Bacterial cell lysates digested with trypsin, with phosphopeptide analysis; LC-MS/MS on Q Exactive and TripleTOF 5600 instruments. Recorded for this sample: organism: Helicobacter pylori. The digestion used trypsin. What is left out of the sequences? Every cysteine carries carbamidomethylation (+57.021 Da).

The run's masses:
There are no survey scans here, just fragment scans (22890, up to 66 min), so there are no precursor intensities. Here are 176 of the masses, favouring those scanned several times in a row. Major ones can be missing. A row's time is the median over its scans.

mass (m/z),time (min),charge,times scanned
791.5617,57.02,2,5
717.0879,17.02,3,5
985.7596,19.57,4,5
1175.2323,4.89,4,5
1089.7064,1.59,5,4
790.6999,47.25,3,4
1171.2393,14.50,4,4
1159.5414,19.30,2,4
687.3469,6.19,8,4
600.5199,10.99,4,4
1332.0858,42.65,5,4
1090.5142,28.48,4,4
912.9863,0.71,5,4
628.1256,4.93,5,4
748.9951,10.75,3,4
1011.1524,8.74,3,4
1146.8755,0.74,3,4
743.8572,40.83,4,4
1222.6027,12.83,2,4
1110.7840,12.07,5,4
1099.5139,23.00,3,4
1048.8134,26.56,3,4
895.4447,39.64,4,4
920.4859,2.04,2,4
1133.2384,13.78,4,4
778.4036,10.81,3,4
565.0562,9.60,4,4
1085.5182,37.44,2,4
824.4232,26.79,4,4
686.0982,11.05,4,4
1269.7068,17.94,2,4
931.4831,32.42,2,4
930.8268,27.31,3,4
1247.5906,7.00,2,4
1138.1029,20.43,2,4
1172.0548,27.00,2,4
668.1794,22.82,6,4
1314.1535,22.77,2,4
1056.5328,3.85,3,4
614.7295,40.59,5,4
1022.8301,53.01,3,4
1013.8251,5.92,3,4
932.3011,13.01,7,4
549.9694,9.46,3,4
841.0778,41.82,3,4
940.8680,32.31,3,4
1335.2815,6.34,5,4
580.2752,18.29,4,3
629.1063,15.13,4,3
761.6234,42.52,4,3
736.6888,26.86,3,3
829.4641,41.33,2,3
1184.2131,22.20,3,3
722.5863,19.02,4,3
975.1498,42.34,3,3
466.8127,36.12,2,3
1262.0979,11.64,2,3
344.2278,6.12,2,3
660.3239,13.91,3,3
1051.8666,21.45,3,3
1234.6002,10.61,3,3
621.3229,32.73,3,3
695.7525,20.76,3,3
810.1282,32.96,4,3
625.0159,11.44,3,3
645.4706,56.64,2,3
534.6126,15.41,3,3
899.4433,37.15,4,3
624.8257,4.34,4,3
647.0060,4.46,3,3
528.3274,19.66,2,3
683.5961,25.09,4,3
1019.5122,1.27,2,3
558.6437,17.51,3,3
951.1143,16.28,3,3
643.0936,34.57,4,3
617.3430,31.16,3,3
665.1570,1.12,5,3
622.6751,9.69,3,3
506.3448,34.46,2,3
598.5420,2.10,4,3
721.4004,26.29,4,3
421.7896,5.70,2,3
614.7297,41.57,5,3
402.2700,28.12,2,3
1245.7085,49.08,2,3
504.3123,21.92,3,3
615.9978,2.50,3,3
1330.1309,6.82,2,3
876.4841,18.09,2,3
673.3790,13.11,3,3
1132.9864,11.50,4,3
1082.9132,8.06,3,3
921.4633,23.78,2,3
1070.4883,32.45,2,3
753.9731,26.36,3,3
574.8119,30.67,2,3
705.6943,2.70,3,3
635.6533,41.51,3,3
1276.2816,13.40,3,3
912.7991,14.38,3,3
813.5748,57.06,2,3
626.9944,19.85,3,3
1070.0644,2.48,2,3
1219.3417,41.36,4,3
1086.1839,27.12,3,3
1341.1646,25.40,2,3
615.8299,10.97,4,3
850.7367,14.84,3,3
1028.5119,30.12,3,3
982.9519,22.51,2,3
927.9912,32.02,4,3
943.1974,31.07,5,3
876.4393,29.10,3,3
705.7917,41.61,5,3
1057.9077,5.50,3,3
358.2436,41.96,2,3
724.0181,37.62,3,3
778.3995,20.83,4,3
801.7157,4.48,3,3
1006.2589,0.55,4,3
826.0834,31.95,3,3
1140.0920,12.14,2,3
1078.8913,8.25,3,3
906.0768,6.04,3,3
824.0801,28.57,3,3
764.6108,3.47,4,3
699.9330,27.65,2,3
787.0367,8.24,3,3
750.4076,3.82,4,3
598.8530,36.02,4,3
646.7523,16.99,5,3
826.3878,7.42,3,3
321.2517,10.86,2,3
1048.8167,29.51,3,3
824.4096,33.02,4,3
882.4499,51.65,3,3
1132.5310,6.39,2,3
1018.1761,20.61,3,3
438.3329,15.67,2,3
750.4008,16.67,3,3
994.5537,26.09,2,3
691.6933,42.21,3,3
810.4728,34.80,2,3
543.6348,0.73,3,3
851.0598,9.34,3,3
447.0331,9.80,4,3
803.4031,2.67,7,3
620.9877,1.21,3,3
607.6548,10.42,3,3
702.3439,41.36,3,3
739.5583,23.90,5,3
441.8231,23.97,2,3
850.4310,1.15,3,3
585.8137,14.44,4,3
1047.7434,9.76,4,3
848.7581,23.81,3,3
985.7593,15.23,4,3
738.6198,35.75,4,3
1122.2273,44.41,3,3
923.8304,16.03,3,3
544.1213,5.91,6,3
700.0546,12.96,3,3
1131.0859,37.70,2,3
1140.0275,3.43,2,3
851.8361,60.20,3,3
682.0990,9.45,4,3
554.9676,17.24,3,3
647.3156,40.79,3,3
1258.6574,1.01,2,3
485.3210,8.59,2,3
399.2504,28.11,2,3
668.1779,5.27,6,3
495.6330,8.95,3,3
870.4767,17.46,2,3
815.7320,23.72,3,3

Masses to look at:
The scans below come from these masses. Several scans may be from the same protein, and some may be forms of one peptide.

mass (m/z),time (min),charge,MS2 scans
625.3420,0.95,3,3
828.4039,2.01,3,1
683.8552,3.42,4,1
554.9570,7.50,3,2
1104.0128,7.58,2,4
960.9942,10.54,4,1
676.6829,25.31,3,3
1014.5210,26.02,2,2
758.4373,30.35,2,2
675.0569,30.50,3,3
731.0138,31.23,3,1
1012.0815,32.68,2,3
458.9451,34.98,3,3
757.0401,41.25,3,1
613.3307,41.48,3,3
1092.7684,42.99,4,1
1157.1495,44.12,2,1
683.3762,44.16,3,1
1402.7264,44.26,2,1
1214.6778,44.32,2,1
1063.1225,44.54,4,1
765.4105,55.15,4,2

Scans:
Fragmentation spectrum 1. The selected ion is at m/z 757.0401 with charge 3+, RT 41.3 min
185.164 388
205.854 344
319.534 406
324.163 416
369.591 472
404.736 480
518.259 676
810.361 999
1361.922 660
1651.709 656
Annotated peaks: [(518.259, "y5"), (810.361, "y7 +YE"), (185.164, "a2")]
Top hit: VIGIDLGTTNSAM[Oxidation]AVYEGNEAK [60%]; or another sequence or form [40%]
From: Chaperone protein DnaK (dnaK, P55994), if the peptide is right

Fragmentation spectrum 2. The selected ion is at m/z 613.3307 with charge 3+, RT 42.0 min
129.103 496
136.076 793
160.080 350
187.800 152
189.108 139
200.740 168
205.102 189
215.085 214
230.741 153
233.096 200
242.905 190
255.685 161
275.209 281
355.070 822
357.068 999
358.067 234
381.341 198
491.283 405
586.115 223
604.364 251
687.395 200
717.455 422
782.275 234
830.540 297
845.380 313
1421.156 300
Annotated peaks: [(275.209, "y2 +KK"), (491.283, "y4 +TD"), (604.364, "y5 +L"), (717.455, "y6 +L"), (830.540, "y7 +I"), (233.096, "b2 +MT"), (845.380, "b8"), (129.103, "y1-H2O"), (215.085, "b2-H2O"), (205.102, "a2"), (136.076, "Imm-Y")]
Top hit: MTAQLDNAYILLTDKK [90%]
From: Chaperonin GroEL (groEL, P42383)

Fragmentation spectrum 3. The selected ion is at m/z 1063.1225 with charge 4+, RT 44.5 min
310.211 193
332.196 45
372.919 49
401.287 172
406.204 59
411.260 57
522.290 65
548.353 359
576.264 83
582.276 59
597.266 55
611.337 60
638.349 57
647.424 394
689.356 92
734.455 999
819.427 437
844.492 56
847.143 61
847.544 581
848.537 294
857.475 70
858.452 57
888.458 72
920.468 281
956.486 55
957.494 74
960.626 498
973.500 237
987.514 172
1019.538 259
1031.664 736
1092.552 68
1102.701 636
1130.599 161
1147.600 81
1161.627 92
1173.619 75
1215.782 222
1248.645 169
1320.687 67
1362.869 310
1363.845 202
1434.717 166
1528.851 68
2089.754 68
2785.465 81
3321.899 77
Annotated peaks: [(401.287, "y3 +LLR"), (548.353, "y4 +F"), (647.424, "y5 +V"), (734.455, "y6 +S"), (847.544, "y7 +L"), (960.626, "y8 +L"), (1031.664, "y9 +A"), (1102.701, "y10 +A"), (1215.782, "y11 +L"), (411.260, "b4"), (1173.619, "b11"), (310.211, "internal VPI"), (332.196, "internal FLA"), (611.337, "internal PIVTEA")]
Top hit: TVPIVTEATNFPVVFKFPLILTTGTSIFLAALLSVFLLR [45%]; or TVPIVTEATNFPVVFKFPLILTTGTSIFLAAILSVFLLR [45%]
From: L-lactate permease (AM496_04810, A0ABD4B5F6)

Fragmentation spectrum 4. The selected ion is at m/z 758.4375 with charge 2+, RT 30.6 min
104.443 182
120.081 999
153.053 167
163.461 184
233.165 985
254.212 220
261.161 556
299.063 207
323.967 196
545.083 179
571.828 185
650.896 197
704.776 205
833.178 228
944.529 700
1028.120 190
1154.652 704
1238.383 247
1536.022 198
Annotated peaks: [(944.529, "y8"), (1154.652, "y10 +PI"), (261.161, "b2 +IF"), (233.165, "a2"), (120.081, "Imm-F")]
Top hit: IFTPIDIIVDEIK [90%]
From: DUF3971 domain-containing protein (F7218_05790, A0A7K1P0Y6)

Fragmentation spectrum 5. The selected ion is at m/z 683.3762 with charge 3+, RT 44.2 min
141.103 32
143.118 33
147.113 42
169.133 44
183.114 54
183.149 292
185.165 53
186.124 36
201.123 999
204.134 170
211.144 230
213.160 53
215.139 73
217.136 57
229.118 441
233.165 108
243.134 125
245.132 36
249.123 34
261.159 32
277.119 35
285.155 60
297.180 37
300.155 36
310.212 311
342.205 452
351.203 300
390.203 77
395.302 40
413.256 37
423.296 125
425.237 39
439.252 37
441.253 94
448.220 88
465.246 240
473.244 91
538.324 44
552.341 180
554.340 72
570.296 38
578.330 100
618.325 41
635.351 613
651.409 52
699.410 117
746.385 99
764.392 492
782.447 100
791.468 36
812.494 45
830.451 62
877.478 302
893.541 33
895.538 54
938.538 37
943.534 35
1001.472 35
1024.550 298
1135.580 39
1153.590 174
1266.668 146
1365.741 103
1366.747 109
Annotated peaks: [(147.113, "y1 +K"), (204.134, "y2 +G"), (351.203, "y3 +F"), (465.246, "y4 +N"), (578.330, "y5 +L"), (635.351, "y6 +G"), (764.392, "y7 +E"), (877.478, "y8 +L"), (1024.550, "y9 +F"), (1153.590, "y10 +E"), (1266.668, "y11 +L"), (1365.741, "y12 +V"), (229.118, "b2 +DL"), (342.205, "b3 +I"), (473.244, "b4 +M"), (570.296, "b5 +P"), (782.447, "b7 +IV"), (895.538, "b8 +L"), (186.124, "y2-H2O"), (448.220, "y4-NH3"), (618.325, "y6-NH3"), (746.385, "y7-H2O"), (1135.580, "y10-H2O"), (201.123, "a2"), (183.149, "internal PI-CO"), (185.165, "internal IV-CO"), (211.144, "internal PI"), (213.160, "internal IV"), (215.139, "internal LE-CO"), (217.136, "internal IM-CO"), (233.165, "internal FL-CO"), (243.134, "internal LE"), (245.132, "internal IM"), (249.123, "internal EF-CO"), (261.159, "internal FL"), (277.119, "internal EF"), (285.155, "internal GLN"), (300.155, "internal LEG"), (310.212, "internal PIV"), (390.203, "internal LEF"), (423.296, "internal PIVL"), (441.253, "internal MPIV"), (552.341, "internal PIVLE"), (699.410, "internal PIVLEF"), (1366.747, "y12 13C")]
Top hit: DLIMPIVLEFLEGLNFGK [99%]
From: Glycine--tRNA ligase beta subunit (glyS, A0AB37UYZ7)

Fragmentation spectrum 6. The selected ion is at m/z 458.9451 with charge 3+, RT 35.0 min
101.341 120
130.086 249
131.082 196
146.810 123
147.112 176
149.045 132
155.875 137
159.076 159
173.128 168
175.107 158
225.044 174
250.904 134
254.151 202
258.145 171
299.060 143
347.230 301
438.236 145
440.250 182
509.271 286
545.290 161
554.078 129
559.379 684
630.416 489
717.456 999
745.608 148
Annotated peaks: [(147.112, "y1 +K"), (347.230, "y3 +SL"), (559.379, "y5 +VL"), (630.416, "y6 +A"), (717.456, "y7 +S"), (545.290, "b6"), (130.086, "y1-NH3"), (175.107, "a2"), (131.082, "internal SA-CO"), (159.076, "internal SA"), (258.145, "internal SAV")]
Top hit: TTLSAAISAVLSLK [90%]
From: Elongation factor Tu (tuf, P56003)

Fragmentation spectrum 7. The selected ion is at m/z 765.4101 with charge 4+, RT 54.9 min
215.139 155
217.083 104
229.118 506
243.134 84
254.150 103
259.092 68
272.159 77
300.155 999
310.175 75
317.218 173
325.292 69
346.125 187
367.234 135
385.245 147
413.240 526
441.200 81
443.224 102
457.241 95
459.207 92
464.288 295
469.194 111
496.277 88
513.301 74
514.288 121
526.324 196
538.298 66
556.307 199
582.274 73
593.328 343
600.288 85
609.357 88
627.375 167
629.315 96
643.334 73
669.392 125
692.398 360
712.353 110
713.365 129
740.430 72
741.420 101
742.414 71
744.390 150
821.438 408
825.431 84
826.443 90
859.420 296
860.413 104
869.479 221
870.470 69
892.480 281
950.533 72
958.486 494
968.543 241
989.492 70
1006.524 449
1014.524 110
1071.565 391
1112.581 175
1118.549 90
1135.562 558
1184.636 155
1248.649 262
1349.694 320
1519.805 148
Annotated peaks: [(317.218, "y3 +LGK"), (464.288, "y4 +F"), (593.328, "y5 +E"), (692.398, "y6 +V"), (821.438, "y7 +E"), (892.480, "y8 +A"), (1006.524, "y9 +N"), (1135.562, "y10 +E"), (1248.649, "y11 +L"), (1349.694, "y12 +T"), (1519.805, "y14 +GL"), (989.492, "y18 2+"), (229.118, "b2 +DI"), (300.155, "b3 +A"), (413.240, "b4 +I"), (526.324, "b5 +L"), (627.375, "b6 +T"), (741.420, "b8 +GG"), (869.479, "b9 +Q"), (968.543, "b10 +V"), (1118.549, "y10-NH3"), (609.357, "b6-H2O"), (950.533, "b10-H2O"), (272.159, "a3"), (385.245, "a4"), (215.139, "internal LT"), (217.083, "internal SE"), (243.134, "internal EL"), (259.092, "internal EE"), (346.125, "internal SEE"), (459.207, "internal ISEE")]
Top hit: DIAILTGGQVISEELGLTLENAEVEFLGK [99%]
From: a variant or close relative of Chaperonin GroEL (groEL, P42383)

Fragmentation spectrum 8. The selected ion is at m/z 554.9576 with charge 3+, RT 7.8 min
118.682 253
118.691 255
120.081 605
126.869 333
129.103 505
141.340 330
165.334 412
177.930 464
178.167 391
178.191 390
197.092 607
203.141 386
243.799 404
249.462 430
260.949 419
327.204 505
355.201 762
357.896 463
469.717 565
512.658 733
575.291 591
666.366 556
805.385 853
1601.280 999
Annotated peaks: nothing assigned
Top hit: none found

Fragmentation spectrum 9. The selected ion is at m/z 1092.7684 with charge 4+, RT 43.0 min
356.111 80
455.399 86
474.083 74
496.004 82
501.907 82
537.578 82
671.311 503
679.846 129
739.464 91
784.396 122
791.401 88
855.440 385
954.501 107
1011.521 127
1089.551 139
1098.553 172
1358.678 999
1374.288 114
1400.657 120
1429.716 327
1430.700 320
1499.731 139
Annotated peaks: [(671.311, "y5"), (784.396, "y6 +I"), (855.440, "y7 +A"), (954.501, "y8 +V"), (1011.521, "y9 +G"), (1098.553, "y10 +S"), (1358.678, "y12 +PY"), (679.846, "y12 2+"), (1429.716, "y13 +A"), (791.401, "b7"), (1400.657, "b12"), (1499.731, "b13 +V")]
Top hit: KLEEYGAMEYSVVINASASDSAAM[Oxidation]QYLAPYSGVAIGEYFR with an M+1 precursor [65%]; or KLEEYGAMEYSVVIN[Deamidated]ASASDSAAM[Oxidation]QYLAPYSGVAIGEYFR [15%]; or another sequence or form [20%]
From: a variant or close relative of ATP synthase subunit alpha (atpA, P55987)

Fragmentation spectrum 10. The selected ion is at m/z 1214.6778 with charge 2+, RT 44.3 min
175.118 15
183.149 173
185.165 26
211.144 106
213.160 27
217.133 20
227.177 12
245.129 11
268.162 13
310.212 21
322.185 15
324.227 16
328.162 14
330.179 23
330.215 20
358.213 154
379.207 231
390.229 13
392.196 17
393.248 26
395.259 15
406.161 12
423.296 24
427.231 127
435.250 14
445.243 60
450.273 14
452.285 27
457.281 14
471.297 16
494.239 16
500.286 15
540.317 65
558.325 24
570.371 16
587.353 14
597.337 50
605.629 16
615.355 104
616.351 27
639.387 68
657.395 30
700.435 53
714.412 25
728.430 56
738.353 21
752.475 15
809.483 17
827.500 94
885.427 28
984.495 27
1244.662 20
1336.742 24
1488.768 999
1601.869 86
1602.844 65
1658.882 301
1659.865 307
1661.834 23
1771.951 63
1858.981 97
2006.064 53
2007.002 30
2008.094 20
Annotated peaks: [(175.118, "y1 +R"), (322.185, "y2 +F"), (379.207, "y3 +G"), (494.239, "y4 +D"), (738.353, "y6 +LM"), (885.427, "y7 +F"), (984.495, "y8 +V"), (1244.662, "y10 +FI"), (1488.768, "y12 +PF"), (1601.869, "y13 +I"), (1658.882, "y14 +G"), (1771.951, "y15 +I"), (1858.981, "y16 +S"), (2006.064, "y17 +F"), (213.160, "b2 +VL"), (310.212, "b3 +P"), (423.296, "b4 +I"), (570.371, "b5 +F"), (657.395, "b6 +S"), (827.500, "b8 +IG"), (639.387, "b6-H2O"), (752.475, "b7-H2O"), (809.483, "b8-H2O"), (185.165, "a2"), (183.149, "internal LP-CO"), (211.144, "internal LP"), (217.133, "internal PF-CO"), (245.129, "internal PF"), (268.162, "internal GIP"), (324.227, "internal LPI"), (358.213, "internal PIF"), (392.196, "internal PFF"), (445.243, "internal PIFS"), (471.297, "internal LPIF"), (558.325, "internal PIFSI")]
Top hit: VLPIFSIGIPFFIVFLMDGFR [50%]; or VLPLFSIGIPFFIVFLMDGFR [50%]
From: L-lactate permease (AM496_04810, A0ABD4B5F6)

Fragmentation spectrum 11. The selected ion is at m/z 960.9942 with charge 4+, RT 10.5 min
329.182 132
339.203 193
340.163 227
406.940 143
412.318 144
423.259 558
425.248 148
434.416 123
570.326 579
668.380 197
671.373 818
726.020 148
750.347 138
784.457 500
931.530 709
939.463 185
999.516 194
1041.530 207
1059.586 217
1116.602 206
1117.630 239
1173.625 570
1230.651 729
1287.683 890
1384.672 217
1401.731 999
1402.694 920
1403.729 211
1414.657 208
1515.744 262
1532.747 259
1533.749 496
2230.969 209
Annotated peaks: [(423.259, "y3 +YIK"), (570.326, "y4 +F"), (671.373, "y5 +T"), (784.457, "y6 +I"), (931.530, "y7 +F"), (1059.586, "y8 +Q"), (1116.602, "y9 +G"), (1173.625, "y10 +G"), (1230.651, "y11 +G"), (1287.683, "y12 +G"), (1401.731, "y13 +N"), (1532.747, "y14 +M"), (329.182, "b3 +TLN"), (999.516, "b18 2+"), (1384.672, "y13-NH3"), (1515.744, "y14-NH3"), (1041.530, "b19-NH3 2+"), (339.203, "internal PQI"), (340.163, "internal NPQ")]
Top hit: TLNPQIAQVFISHEQGSFTPIMNGGGGQFITFYIK [90%]
From: a variant or close relative of SurA protein (B0X64_04930, A0A4Y4XKU2)

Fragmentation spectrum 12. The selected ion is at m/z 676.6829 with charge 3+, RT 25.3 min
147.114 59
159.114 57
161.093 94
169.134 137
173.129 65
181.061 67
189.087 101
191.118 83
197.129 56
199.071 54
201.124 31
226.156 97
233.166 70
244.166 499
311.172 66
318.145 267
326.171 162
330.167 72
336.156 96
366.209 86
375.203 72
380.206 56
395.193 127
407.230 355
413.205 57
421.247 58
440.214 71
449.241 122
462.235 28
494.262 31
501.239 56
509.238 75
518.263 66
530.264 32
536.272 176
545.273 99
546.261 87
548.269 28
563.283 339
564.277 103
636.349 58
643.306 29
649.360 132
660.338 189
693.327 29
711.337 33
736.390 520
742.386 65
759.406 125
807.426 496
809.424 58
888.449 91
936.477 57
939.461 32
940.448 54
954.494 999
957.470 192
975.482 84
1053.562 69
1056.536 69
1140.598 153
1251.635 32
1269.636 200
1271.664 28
Annotated peaks: [(147.114, "y1 +K"), (244.166, "y2 +P"), (407.230, "y3 +Y"), (536.272, "y4 +E"), (649.360, "y5 +L"), (736.390, "y6 +S"), (807.426, "y7 +A"), (954.494, "y8 +F"), (1053.562, "y9 +V"), (1140.598, "y10 +S"), (1269.636, "y11 +E"), (189.087, "b2 +TS"), (336.156, "b3 +F"), (449.241, "b4 +I"), (563.283, "b5 +N"), (660.338, "b6 +P"), (759.406, "b7 +V"), (888.449, "b8 +E"), (975.482, "b9 +S"), (226.156, "y2-H2O"), (518.263, "y4-H2O"), (936.477, "y8-H2O"), (1251.635, "y11-H2O"), (318.145, "b3-H2O"), (545.273, "b5-H2O"), (546.261, "b5-NH3"), (643.306, "b6-NH3"), (742.386, "b7-NH3"), (957.470, "b9-H2O"), (1056.536, "b10-H2O"), (161.093, "a2"), (421.247, "a4"), (169.134, "internal PV-CO"), (173.129, "internal SL-CO"), (197.129, "internal PV"), (201.124, "internal SL"), (311.172, "internal NPV"), (326.171, "internal PVE"), (330.167, "internal SLE"), (375.203, "internal FIN"), (413.205, "internal PVES"), (440.214, "internal NPVE"), (462.235, "internal SFIN")]
Top hit: TSFINPVESVFASLEYPK [99%]
From: Fibronectin type III domain-containing protein (HGK51_03650, A0ABD7CEB1)

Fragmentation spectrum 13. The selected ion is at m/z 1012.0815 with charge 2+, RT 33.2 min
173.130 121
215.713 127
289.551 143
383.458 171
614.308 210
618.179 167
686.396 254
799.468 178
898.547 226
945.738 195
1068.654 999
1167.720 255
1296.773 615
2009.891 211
Annotated peaks: [(686.396, "y7"), (898.547, "y9 +VI"), (1068.654, "y11 +GI"), (1167.720, "y12 +V"), (1296.773, "y13 +E"), (614.308, "b6"), (173.130, "a2")]
Top hit: SLVENAIEVGIVIGGGNIIR [90%]
From: a variant or close relative of Uridylate kinase (pyrH, P56106)

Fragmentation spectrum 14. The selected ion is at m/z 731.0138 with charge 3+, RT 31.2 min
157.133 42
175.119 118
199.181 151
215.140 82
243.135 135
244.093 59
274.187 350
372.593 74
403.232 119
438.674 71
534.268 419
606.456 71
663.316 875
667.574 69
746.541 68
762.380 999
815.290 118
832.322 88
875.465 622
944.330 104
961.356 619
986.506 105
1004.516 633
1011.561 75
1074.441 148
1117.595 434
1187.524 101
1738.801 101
Annotated peaks: [(175.119, "y1 +R"), (274.187, "y2 +V"), (403.232, "y3 +E"), (534.268, "y4 +M"), (663.316, "y5 +E"), (762.380, "y6 +V"), (875.465, "y7 +L"), (1004.516, "y8 +E"), (1117.595, "y9 +L"), (244.093, "b2 +QD"), (832.322, "b7"), (961.356, "b8 +E"), (1074.441, "b9 +L"), (1187.524, "b10 +L"), (986.506, "y8-H2O"), (815.290, "b7-NH3"), (944.330, "b8-NH3"), (215.140, "internal EL-CO"), (243.135, "internal EL")]
Top hit: QDMVDDQELLELVEMEVR [99%]
From: Elongation factor Tu (tuf, P56003)

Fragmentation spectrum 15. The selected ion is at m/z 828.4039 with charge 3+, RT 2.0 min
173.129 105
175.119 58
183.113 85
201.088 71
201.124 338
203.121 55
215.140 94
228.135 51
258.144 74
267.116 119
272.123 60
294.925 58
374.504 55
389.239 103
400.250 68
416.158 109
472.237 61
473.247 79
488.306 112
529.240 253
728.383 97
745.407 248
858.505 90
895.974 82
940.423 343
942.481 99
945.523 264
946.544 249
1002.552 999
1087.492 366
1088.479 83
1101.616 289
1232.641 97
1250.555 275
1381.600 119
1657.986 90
Annotated peaks: nothing assigned
Top hit: no reliable match
Seems to contain ions of: YDHIPENAFYMVGSIQEVLEK (3+, m/z 828.07): y3 389.239, b3 416.158, y4 488.306, b4 529.240, y6 745.407, y8 945.523, y9 1002.552, y10 1101.616, b10 1250.555

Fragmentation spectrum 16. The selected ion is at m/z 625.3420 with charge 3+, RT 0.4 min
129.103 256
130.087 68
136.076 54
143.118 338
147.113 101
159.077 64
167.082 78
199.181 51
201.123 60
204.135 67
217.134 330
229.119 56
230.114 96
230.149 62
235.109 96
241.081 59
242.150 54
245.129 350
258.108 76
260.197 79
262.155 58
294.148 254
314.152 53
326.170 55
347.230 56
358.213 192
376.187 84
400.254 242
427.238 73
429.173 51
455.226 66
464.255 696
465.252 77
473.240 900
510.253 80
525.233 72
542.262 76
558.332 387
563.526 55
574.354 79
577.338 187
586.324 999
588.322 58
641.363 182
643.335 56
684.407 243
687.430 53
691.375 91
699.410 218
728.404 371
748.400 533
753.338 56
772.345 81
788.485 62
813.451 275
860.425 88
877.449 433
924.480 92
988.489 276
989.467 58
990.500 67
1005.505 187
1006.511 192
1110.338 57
Annotated peaks: [(147.113, "y1 +K"), (294.148, "y2 +M[Oxidation]"), (464.255, "y4 +GL"), (577.338, "y5 +I"), (691.375, "y6 +N"), (748.400, "y7 +G"), (877.449, "y8 +E"), (1005.505, "y9 +Q"), (129.103, "y1-H2O"), (130.087, "y1-NH3"), (230.149, "y2-CH4SO"), (400.254, "y4-CH4SO"), (684.407, "y7-CH4SO"), (813.451, "y8-CH4SO"), (860.425, "y8-NH3"), (988.489, "y9-NH3"), (143.118, "a2"), (358.213, "internal LPF"), (376.187, "internal FLD"), (429.173, "internal QEGN"), (473.240, "internal PFLD"), (586.324, "internal PFLDL"), (699.410, "internal PFLDLI"), (1006.511, "y9 13C")]
Top hit: GLPFLDLIQEGNIGLM[Oxidation]K [99%]
From: RNA polymerase sigma factor RpoD (rpoD, Q9ZMY3)

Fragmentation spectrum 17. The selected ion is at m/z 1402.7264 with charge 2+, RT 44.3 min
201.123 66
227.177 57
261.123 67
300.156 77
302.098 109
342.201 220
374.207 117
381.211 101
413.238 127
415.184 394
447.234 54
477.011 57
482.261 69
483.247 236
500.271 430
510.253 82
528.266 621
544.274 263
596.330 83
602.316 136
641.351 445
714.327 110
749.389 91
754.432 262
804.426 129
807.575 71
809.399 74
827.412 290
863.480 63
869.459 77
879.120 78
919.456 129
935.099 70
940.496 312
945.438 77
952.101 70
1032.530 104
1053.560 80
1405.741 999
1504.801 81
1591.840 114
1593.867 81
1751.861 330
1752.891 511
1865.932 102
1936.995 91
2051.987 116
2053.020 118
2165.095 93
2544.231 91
Annotated peaks: [(381.211, "y3 +AYK"), (544.274, "y4 +Y"), (804.426, "y6 +FI"), (919.456, "y7 +D"), (1032.530, "y8 +I"), (1405.741, "y11 +PYL"), (1504.801, "y12 +V"), (1591.840, "y13 +S"), (1751.861, "y14 +C"), (300.156, "b3 +LGE"), (415.184, "b4 +D"), (528.266, "b5 +I"), (641.351, "b6 +I"), (754.432, "b7 +L"), (869.459, "b8 +D"), (940.496, "b9 +A"), (510.253, "b5-H2O"), (500.271, "a5"), (261.123, "internal PY"), (302.098, "internal GED"), (342.201, "internal DII"), (374.207, "internal PYL"), (413.238, "internal ILDA"), (602.316, "internal PYLID"), (749.389, "internal PYLIDF")]
Top hit: LGEDIILDAICSVPYLIDFIYAYK [99%]
From: RNA polymerase sigma factor RpoD (rpoD, Q9ZMY3)

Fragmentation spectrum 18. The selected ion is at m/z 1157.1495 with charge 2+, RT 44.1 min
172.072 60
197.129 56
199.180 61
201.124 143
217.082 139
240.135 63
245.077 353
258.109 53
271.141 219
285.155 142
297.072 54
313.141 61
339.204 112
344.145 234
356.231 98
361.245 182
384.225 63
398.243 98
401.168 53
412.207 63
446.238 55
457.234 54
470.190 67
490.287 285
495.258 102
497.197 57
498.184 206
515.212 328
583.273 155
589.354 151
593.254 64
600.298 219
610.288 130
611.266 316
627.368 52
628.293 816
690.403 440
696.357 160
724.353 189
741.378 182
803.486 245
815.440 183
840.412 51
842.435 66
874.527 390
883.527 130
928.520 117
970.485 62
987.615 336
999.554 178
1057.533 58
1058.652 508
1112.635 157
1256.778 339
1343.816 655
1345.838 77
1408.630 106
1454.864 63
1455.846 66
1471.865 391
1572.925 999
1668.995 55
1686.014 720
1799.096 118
Annotated peaks: [(361.245, "y3 +LTK"), (490.287, "y4 +E"), (589.354, "y5 +V"), (690.403, "y6 +T"), (803.486, "y7 +I"), (874.527, "y8 +A"), (987.615, "y9 +L"), (1058.652, "y10 +A"), (1256.778, "y12 +VV"), (1343.816, "y13 +S"), (1471.865, "y14 +Q"), (1572.925, "y15 +T"), (1686.014, "y16 +I"), (1799.096, "y17 +I"), (245.077, "b2 +DE"), (344.145, "b3 +V"), (401.168, "b4 +G"), (515.212, "b5 +N"), (628.293, "b6 +I"), (741.378, "b7 +I"), (842.435, "b8 +T"), (970.485, "b9 +Q"), (1057.533, "b10 +S"), (1454.864, "y14-NH3"), (1668.995, "y16-NH3"), (497.197, "b5-H2O"), (498.184, "b5-NH3"), (610.288, "b6-H2O"), (611.266, "b6-NH3"), (724.353, "b7-NH3"), (217.082, "a2"), (600.298, "a6"), (172.072, "internal GN"), (201.124, "internal TV"), (271.141, "internal VGN"), (285.155, "internal GNI"), (384.225, "internal VGNI"), (398.243, "internal GNII")]
Top hit: DEVGNIITQSVVALAITVELTK [99%]
From: 2-oxoacid:acceptor oxidoreductase family protein (oorC, A0A0J8K0E3)

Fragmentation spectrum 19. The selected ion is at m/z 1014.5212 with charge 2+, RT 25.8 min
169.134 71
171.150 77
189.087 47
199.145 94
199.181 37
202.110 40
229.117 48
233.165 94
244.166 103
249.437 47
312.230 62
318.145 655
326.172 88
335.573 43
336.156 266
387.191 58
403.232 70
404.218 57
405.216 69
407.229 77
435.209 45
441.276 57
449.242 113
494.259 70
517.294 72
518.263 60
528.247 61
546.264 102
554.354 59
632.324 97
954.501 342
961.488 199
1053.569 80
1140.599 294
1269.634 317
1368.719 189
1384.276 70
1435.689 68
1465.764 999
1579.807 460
Same neutral mass as scan 12, in a different charge state and at about the same time. Recurring here: that scan's b3, b4, y2, y3, y8, y9, y10 and y11.
Annotated peaks: [(244.166, "y2 +PK"), (407.229, "y3 +Y"), (954.501, "y8"), (1053.569, "y9 +V"), (1140.599, "y10 +S"), (1269.634, "y11 +E"), (1368.719, "y12 +V"), (1465.764, "y13 +P"), (1579.807, "y14 +N"), (189.087, "b2 +TS"), (336.156, "b3 +F"), (449.242, "b4 +I"), (518.263, "y4-H2O"), (632.324, "y5-NH3"), (318.145, "b3-H2O"), (546.264, "b5-NH3"), (229.117, "internal VE"), (326.172, "internal PVE"), (405.216, "internal SVFA")]
Top hit: TSFINPVESVFASLEYPK [99%]
From: Fibronectin type III domain-containing protein (HGK51_03650, A0ABD7CEB1)

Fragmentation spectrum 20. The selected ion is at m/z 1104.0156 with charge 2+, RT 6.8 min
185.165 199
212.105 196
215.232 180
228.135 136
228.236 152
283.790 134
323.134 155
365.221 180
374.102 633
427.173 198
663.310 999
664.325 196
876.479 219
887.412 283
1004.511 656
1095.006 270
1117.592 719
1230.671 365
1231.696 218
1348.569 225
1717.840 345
Against scan 14, the neutral mass is about 16.00 Da heavier. The peaks in common include that scan's y5, y8 and y9.
Annotated peaks: [(663.310, "y5"), (1004.511, "y8 +ELV"), (1117.592, "y9 +L"), (1230.671, "y10 +L"), (1717.840, "y14"), (374.102, "b3-NH3"), (1095.006, "precursor-H2O 2+")]
Top hit: QDM[Oxidation]VDDQELLELVEMEVR [90%]
From: Elongation factor Tu (tuf, P56003)

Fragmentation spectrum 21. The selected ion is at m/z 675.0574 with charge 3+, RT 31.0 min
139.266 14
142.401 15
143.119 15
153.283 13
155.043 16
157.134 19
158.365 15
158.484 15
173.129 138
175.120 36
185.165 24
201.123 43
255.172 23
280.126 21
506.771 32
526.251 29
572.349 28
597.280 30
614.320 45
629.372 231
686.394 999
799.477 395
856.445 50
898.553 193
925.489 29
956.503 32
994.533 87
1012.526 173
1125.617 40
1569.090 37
Same neutral mass as scan 13, in a different charge state, but 2 min earlier. Shared peaks include scan 13's b6, y7 and y9.
Annotated peaks: [(175.120, "y1 +R"), (572.349, "y5"), (629.372, "y6 +G"), (686.394, "y7 +G"), (799.477, "y8 +I"), (898.553, "y9 +V"), (201.123, "b2 +SL"), (614.320, "b6"), (856.445, "b8 +IE"), (1012.526, "b10 +VG"), (1125.617, "b11 +I"), (526.251, "b5-NH3"), (597.280, "b6-NH3"), (994.533, "b10-H2O"), (173.129, "a2")]
Top hit: SLVENAIEVGIVIGGGNIIR [99%]
From: a variant or close relative of Uridylate kinase (pyrH, P56106)

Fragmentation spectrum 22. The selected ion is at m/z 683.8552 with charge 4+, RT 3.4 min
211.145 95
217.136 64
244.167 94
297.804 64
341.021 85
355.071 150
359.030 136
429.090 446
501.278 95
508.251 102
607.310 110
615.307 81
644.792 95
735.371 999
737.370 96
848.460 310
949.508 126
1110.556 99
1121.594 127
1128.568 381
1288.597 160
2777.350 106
Annotated peaks: [(607.310, "y5"), (735.371, "y7 +GA"), (848.460, "y8 +L"), (949.508, "y9 +T"), (1121.594, "y11 +AT"), (508.251, "b10 2+"), (1128.568, "b11 +L"), (1288.597, "b12 +C"), (644.792, "b12 2+"), (1110.556, "b11-H2O"), (211.145, "internal PI")]
Top hit: FGLSDHTIGSLCPILATTLGASMIEK [90%]
From: Pseudaminic acid synthase (pseI, A0AAE7P5X6)

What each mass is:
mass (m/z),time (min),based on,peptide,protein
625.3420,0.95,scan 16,GLPFLDLIQEGNIGLM[Oxidation]K,rpoD
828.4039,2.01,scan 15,unlabelled,-
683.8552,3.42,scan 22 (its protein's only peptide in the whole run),FGLSDHTIGSLCPILATTLGASMIEK,pseI (rests on one peptide)
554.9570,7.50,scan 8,unlabelled,-
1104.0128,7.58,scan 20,QDM[Oxidation]VDDQELLELVEMEVR,tuf
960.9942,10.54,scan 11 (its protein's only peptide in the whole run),TLNPQIAQVFISHEQGSFTPIMNGGGGQFITFYIK,a variant or close relative of SurA protein (A0A4Y4XKU2) (rests on one peptide)
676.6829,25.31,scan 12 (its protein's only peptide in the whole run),TSFINPVESVFASLEYPK,Fibronectin type III domain-containing protein (A0ABD7CEB1) (rests on one peptide)
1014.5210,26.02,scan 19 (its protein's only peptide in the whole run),TSFINPVESVFASLEYPK,Fibronectin type III domain-containing protein (A0ABD7CEB1) (rests on one peptide)
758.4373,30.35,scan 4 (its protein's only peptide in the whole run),IFTPIDIIVDEIK,DUF3971 domain-containing protein (A0A7K1P0Y6) (rests on one peptide)
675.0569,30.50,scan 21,SLVENAIEVGIVIGGGNIIR,a variant or close relative of pyrH
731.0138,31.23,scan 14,QDMVDDQELLELVEMEVR,tuf
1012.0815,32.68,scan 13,SLVENAIEVGIVIGGGNIIR,a variant or close relative of pyrH
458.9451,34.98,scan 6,TTLSAAISAVLSLK,tuf
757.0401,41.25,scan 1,VIGIDLGTTNSAM[Oxidation]AVYEGNEAK (uncertain),"dnaK, if the peptide is right"
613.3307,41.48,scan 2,MTAQLDNAYILLTDKK,groEL
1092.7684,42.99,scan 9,KLEEYGAMEYSVVINASASDSAAM[Oxidation]QYLAPYSGVAIGEYFR with an M+1 precursor (uncertain),a variant or close relative of atpA
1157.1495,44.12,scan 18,DEVGNIITQSVVALAITVELTK,oorC
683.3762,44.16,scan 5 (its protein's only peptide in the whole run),DLIMPIVLEFLEGLNFGK,glyS (rests on one peptide)
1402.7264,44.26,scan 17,LGEDIILDAICSVPYLIDFIYAYK,rpoD
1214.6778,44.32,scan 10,VLPIFSIGIPFFIVFLMDGFR (I or L uncertain),L-lactate permease (A0ABD4B5F6)
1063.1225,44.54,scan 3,TVPIVTEATNFPVVFKFPLILTTGTSIFLAALLSVFLLR (I or L uncertain),L-lactate permease (A0ABD4B5F6)
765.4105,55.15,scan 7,DIAILTGGQVISEELGLTLENAEVEFLGK,a variant or close relative of groEL

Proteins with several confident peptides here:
- Scans 2 and 7: 2 peptides of Chaperonin GroEL (groEL, P42383) or of its close relatives.
- Scans 3 and 10: 2 peptides of L-lactate permease (AM496_04810, A0ABD4B5F6). These scans cover residues 197-217 and 344-382 of its 549 residues.
- Scans 6, 14 and 20: 2 peptides of Elongation factor Tu (tuf, P56003). These scans cover residues 26-39 and 138-155 of its 399 residues.
- Scans 16 and 17: 2 peptides of RNA polymerase sigma factor RpoD (rpoD, Q9ZMY3). These scans cover residues 197-220 and 465-481 of its 681 residues.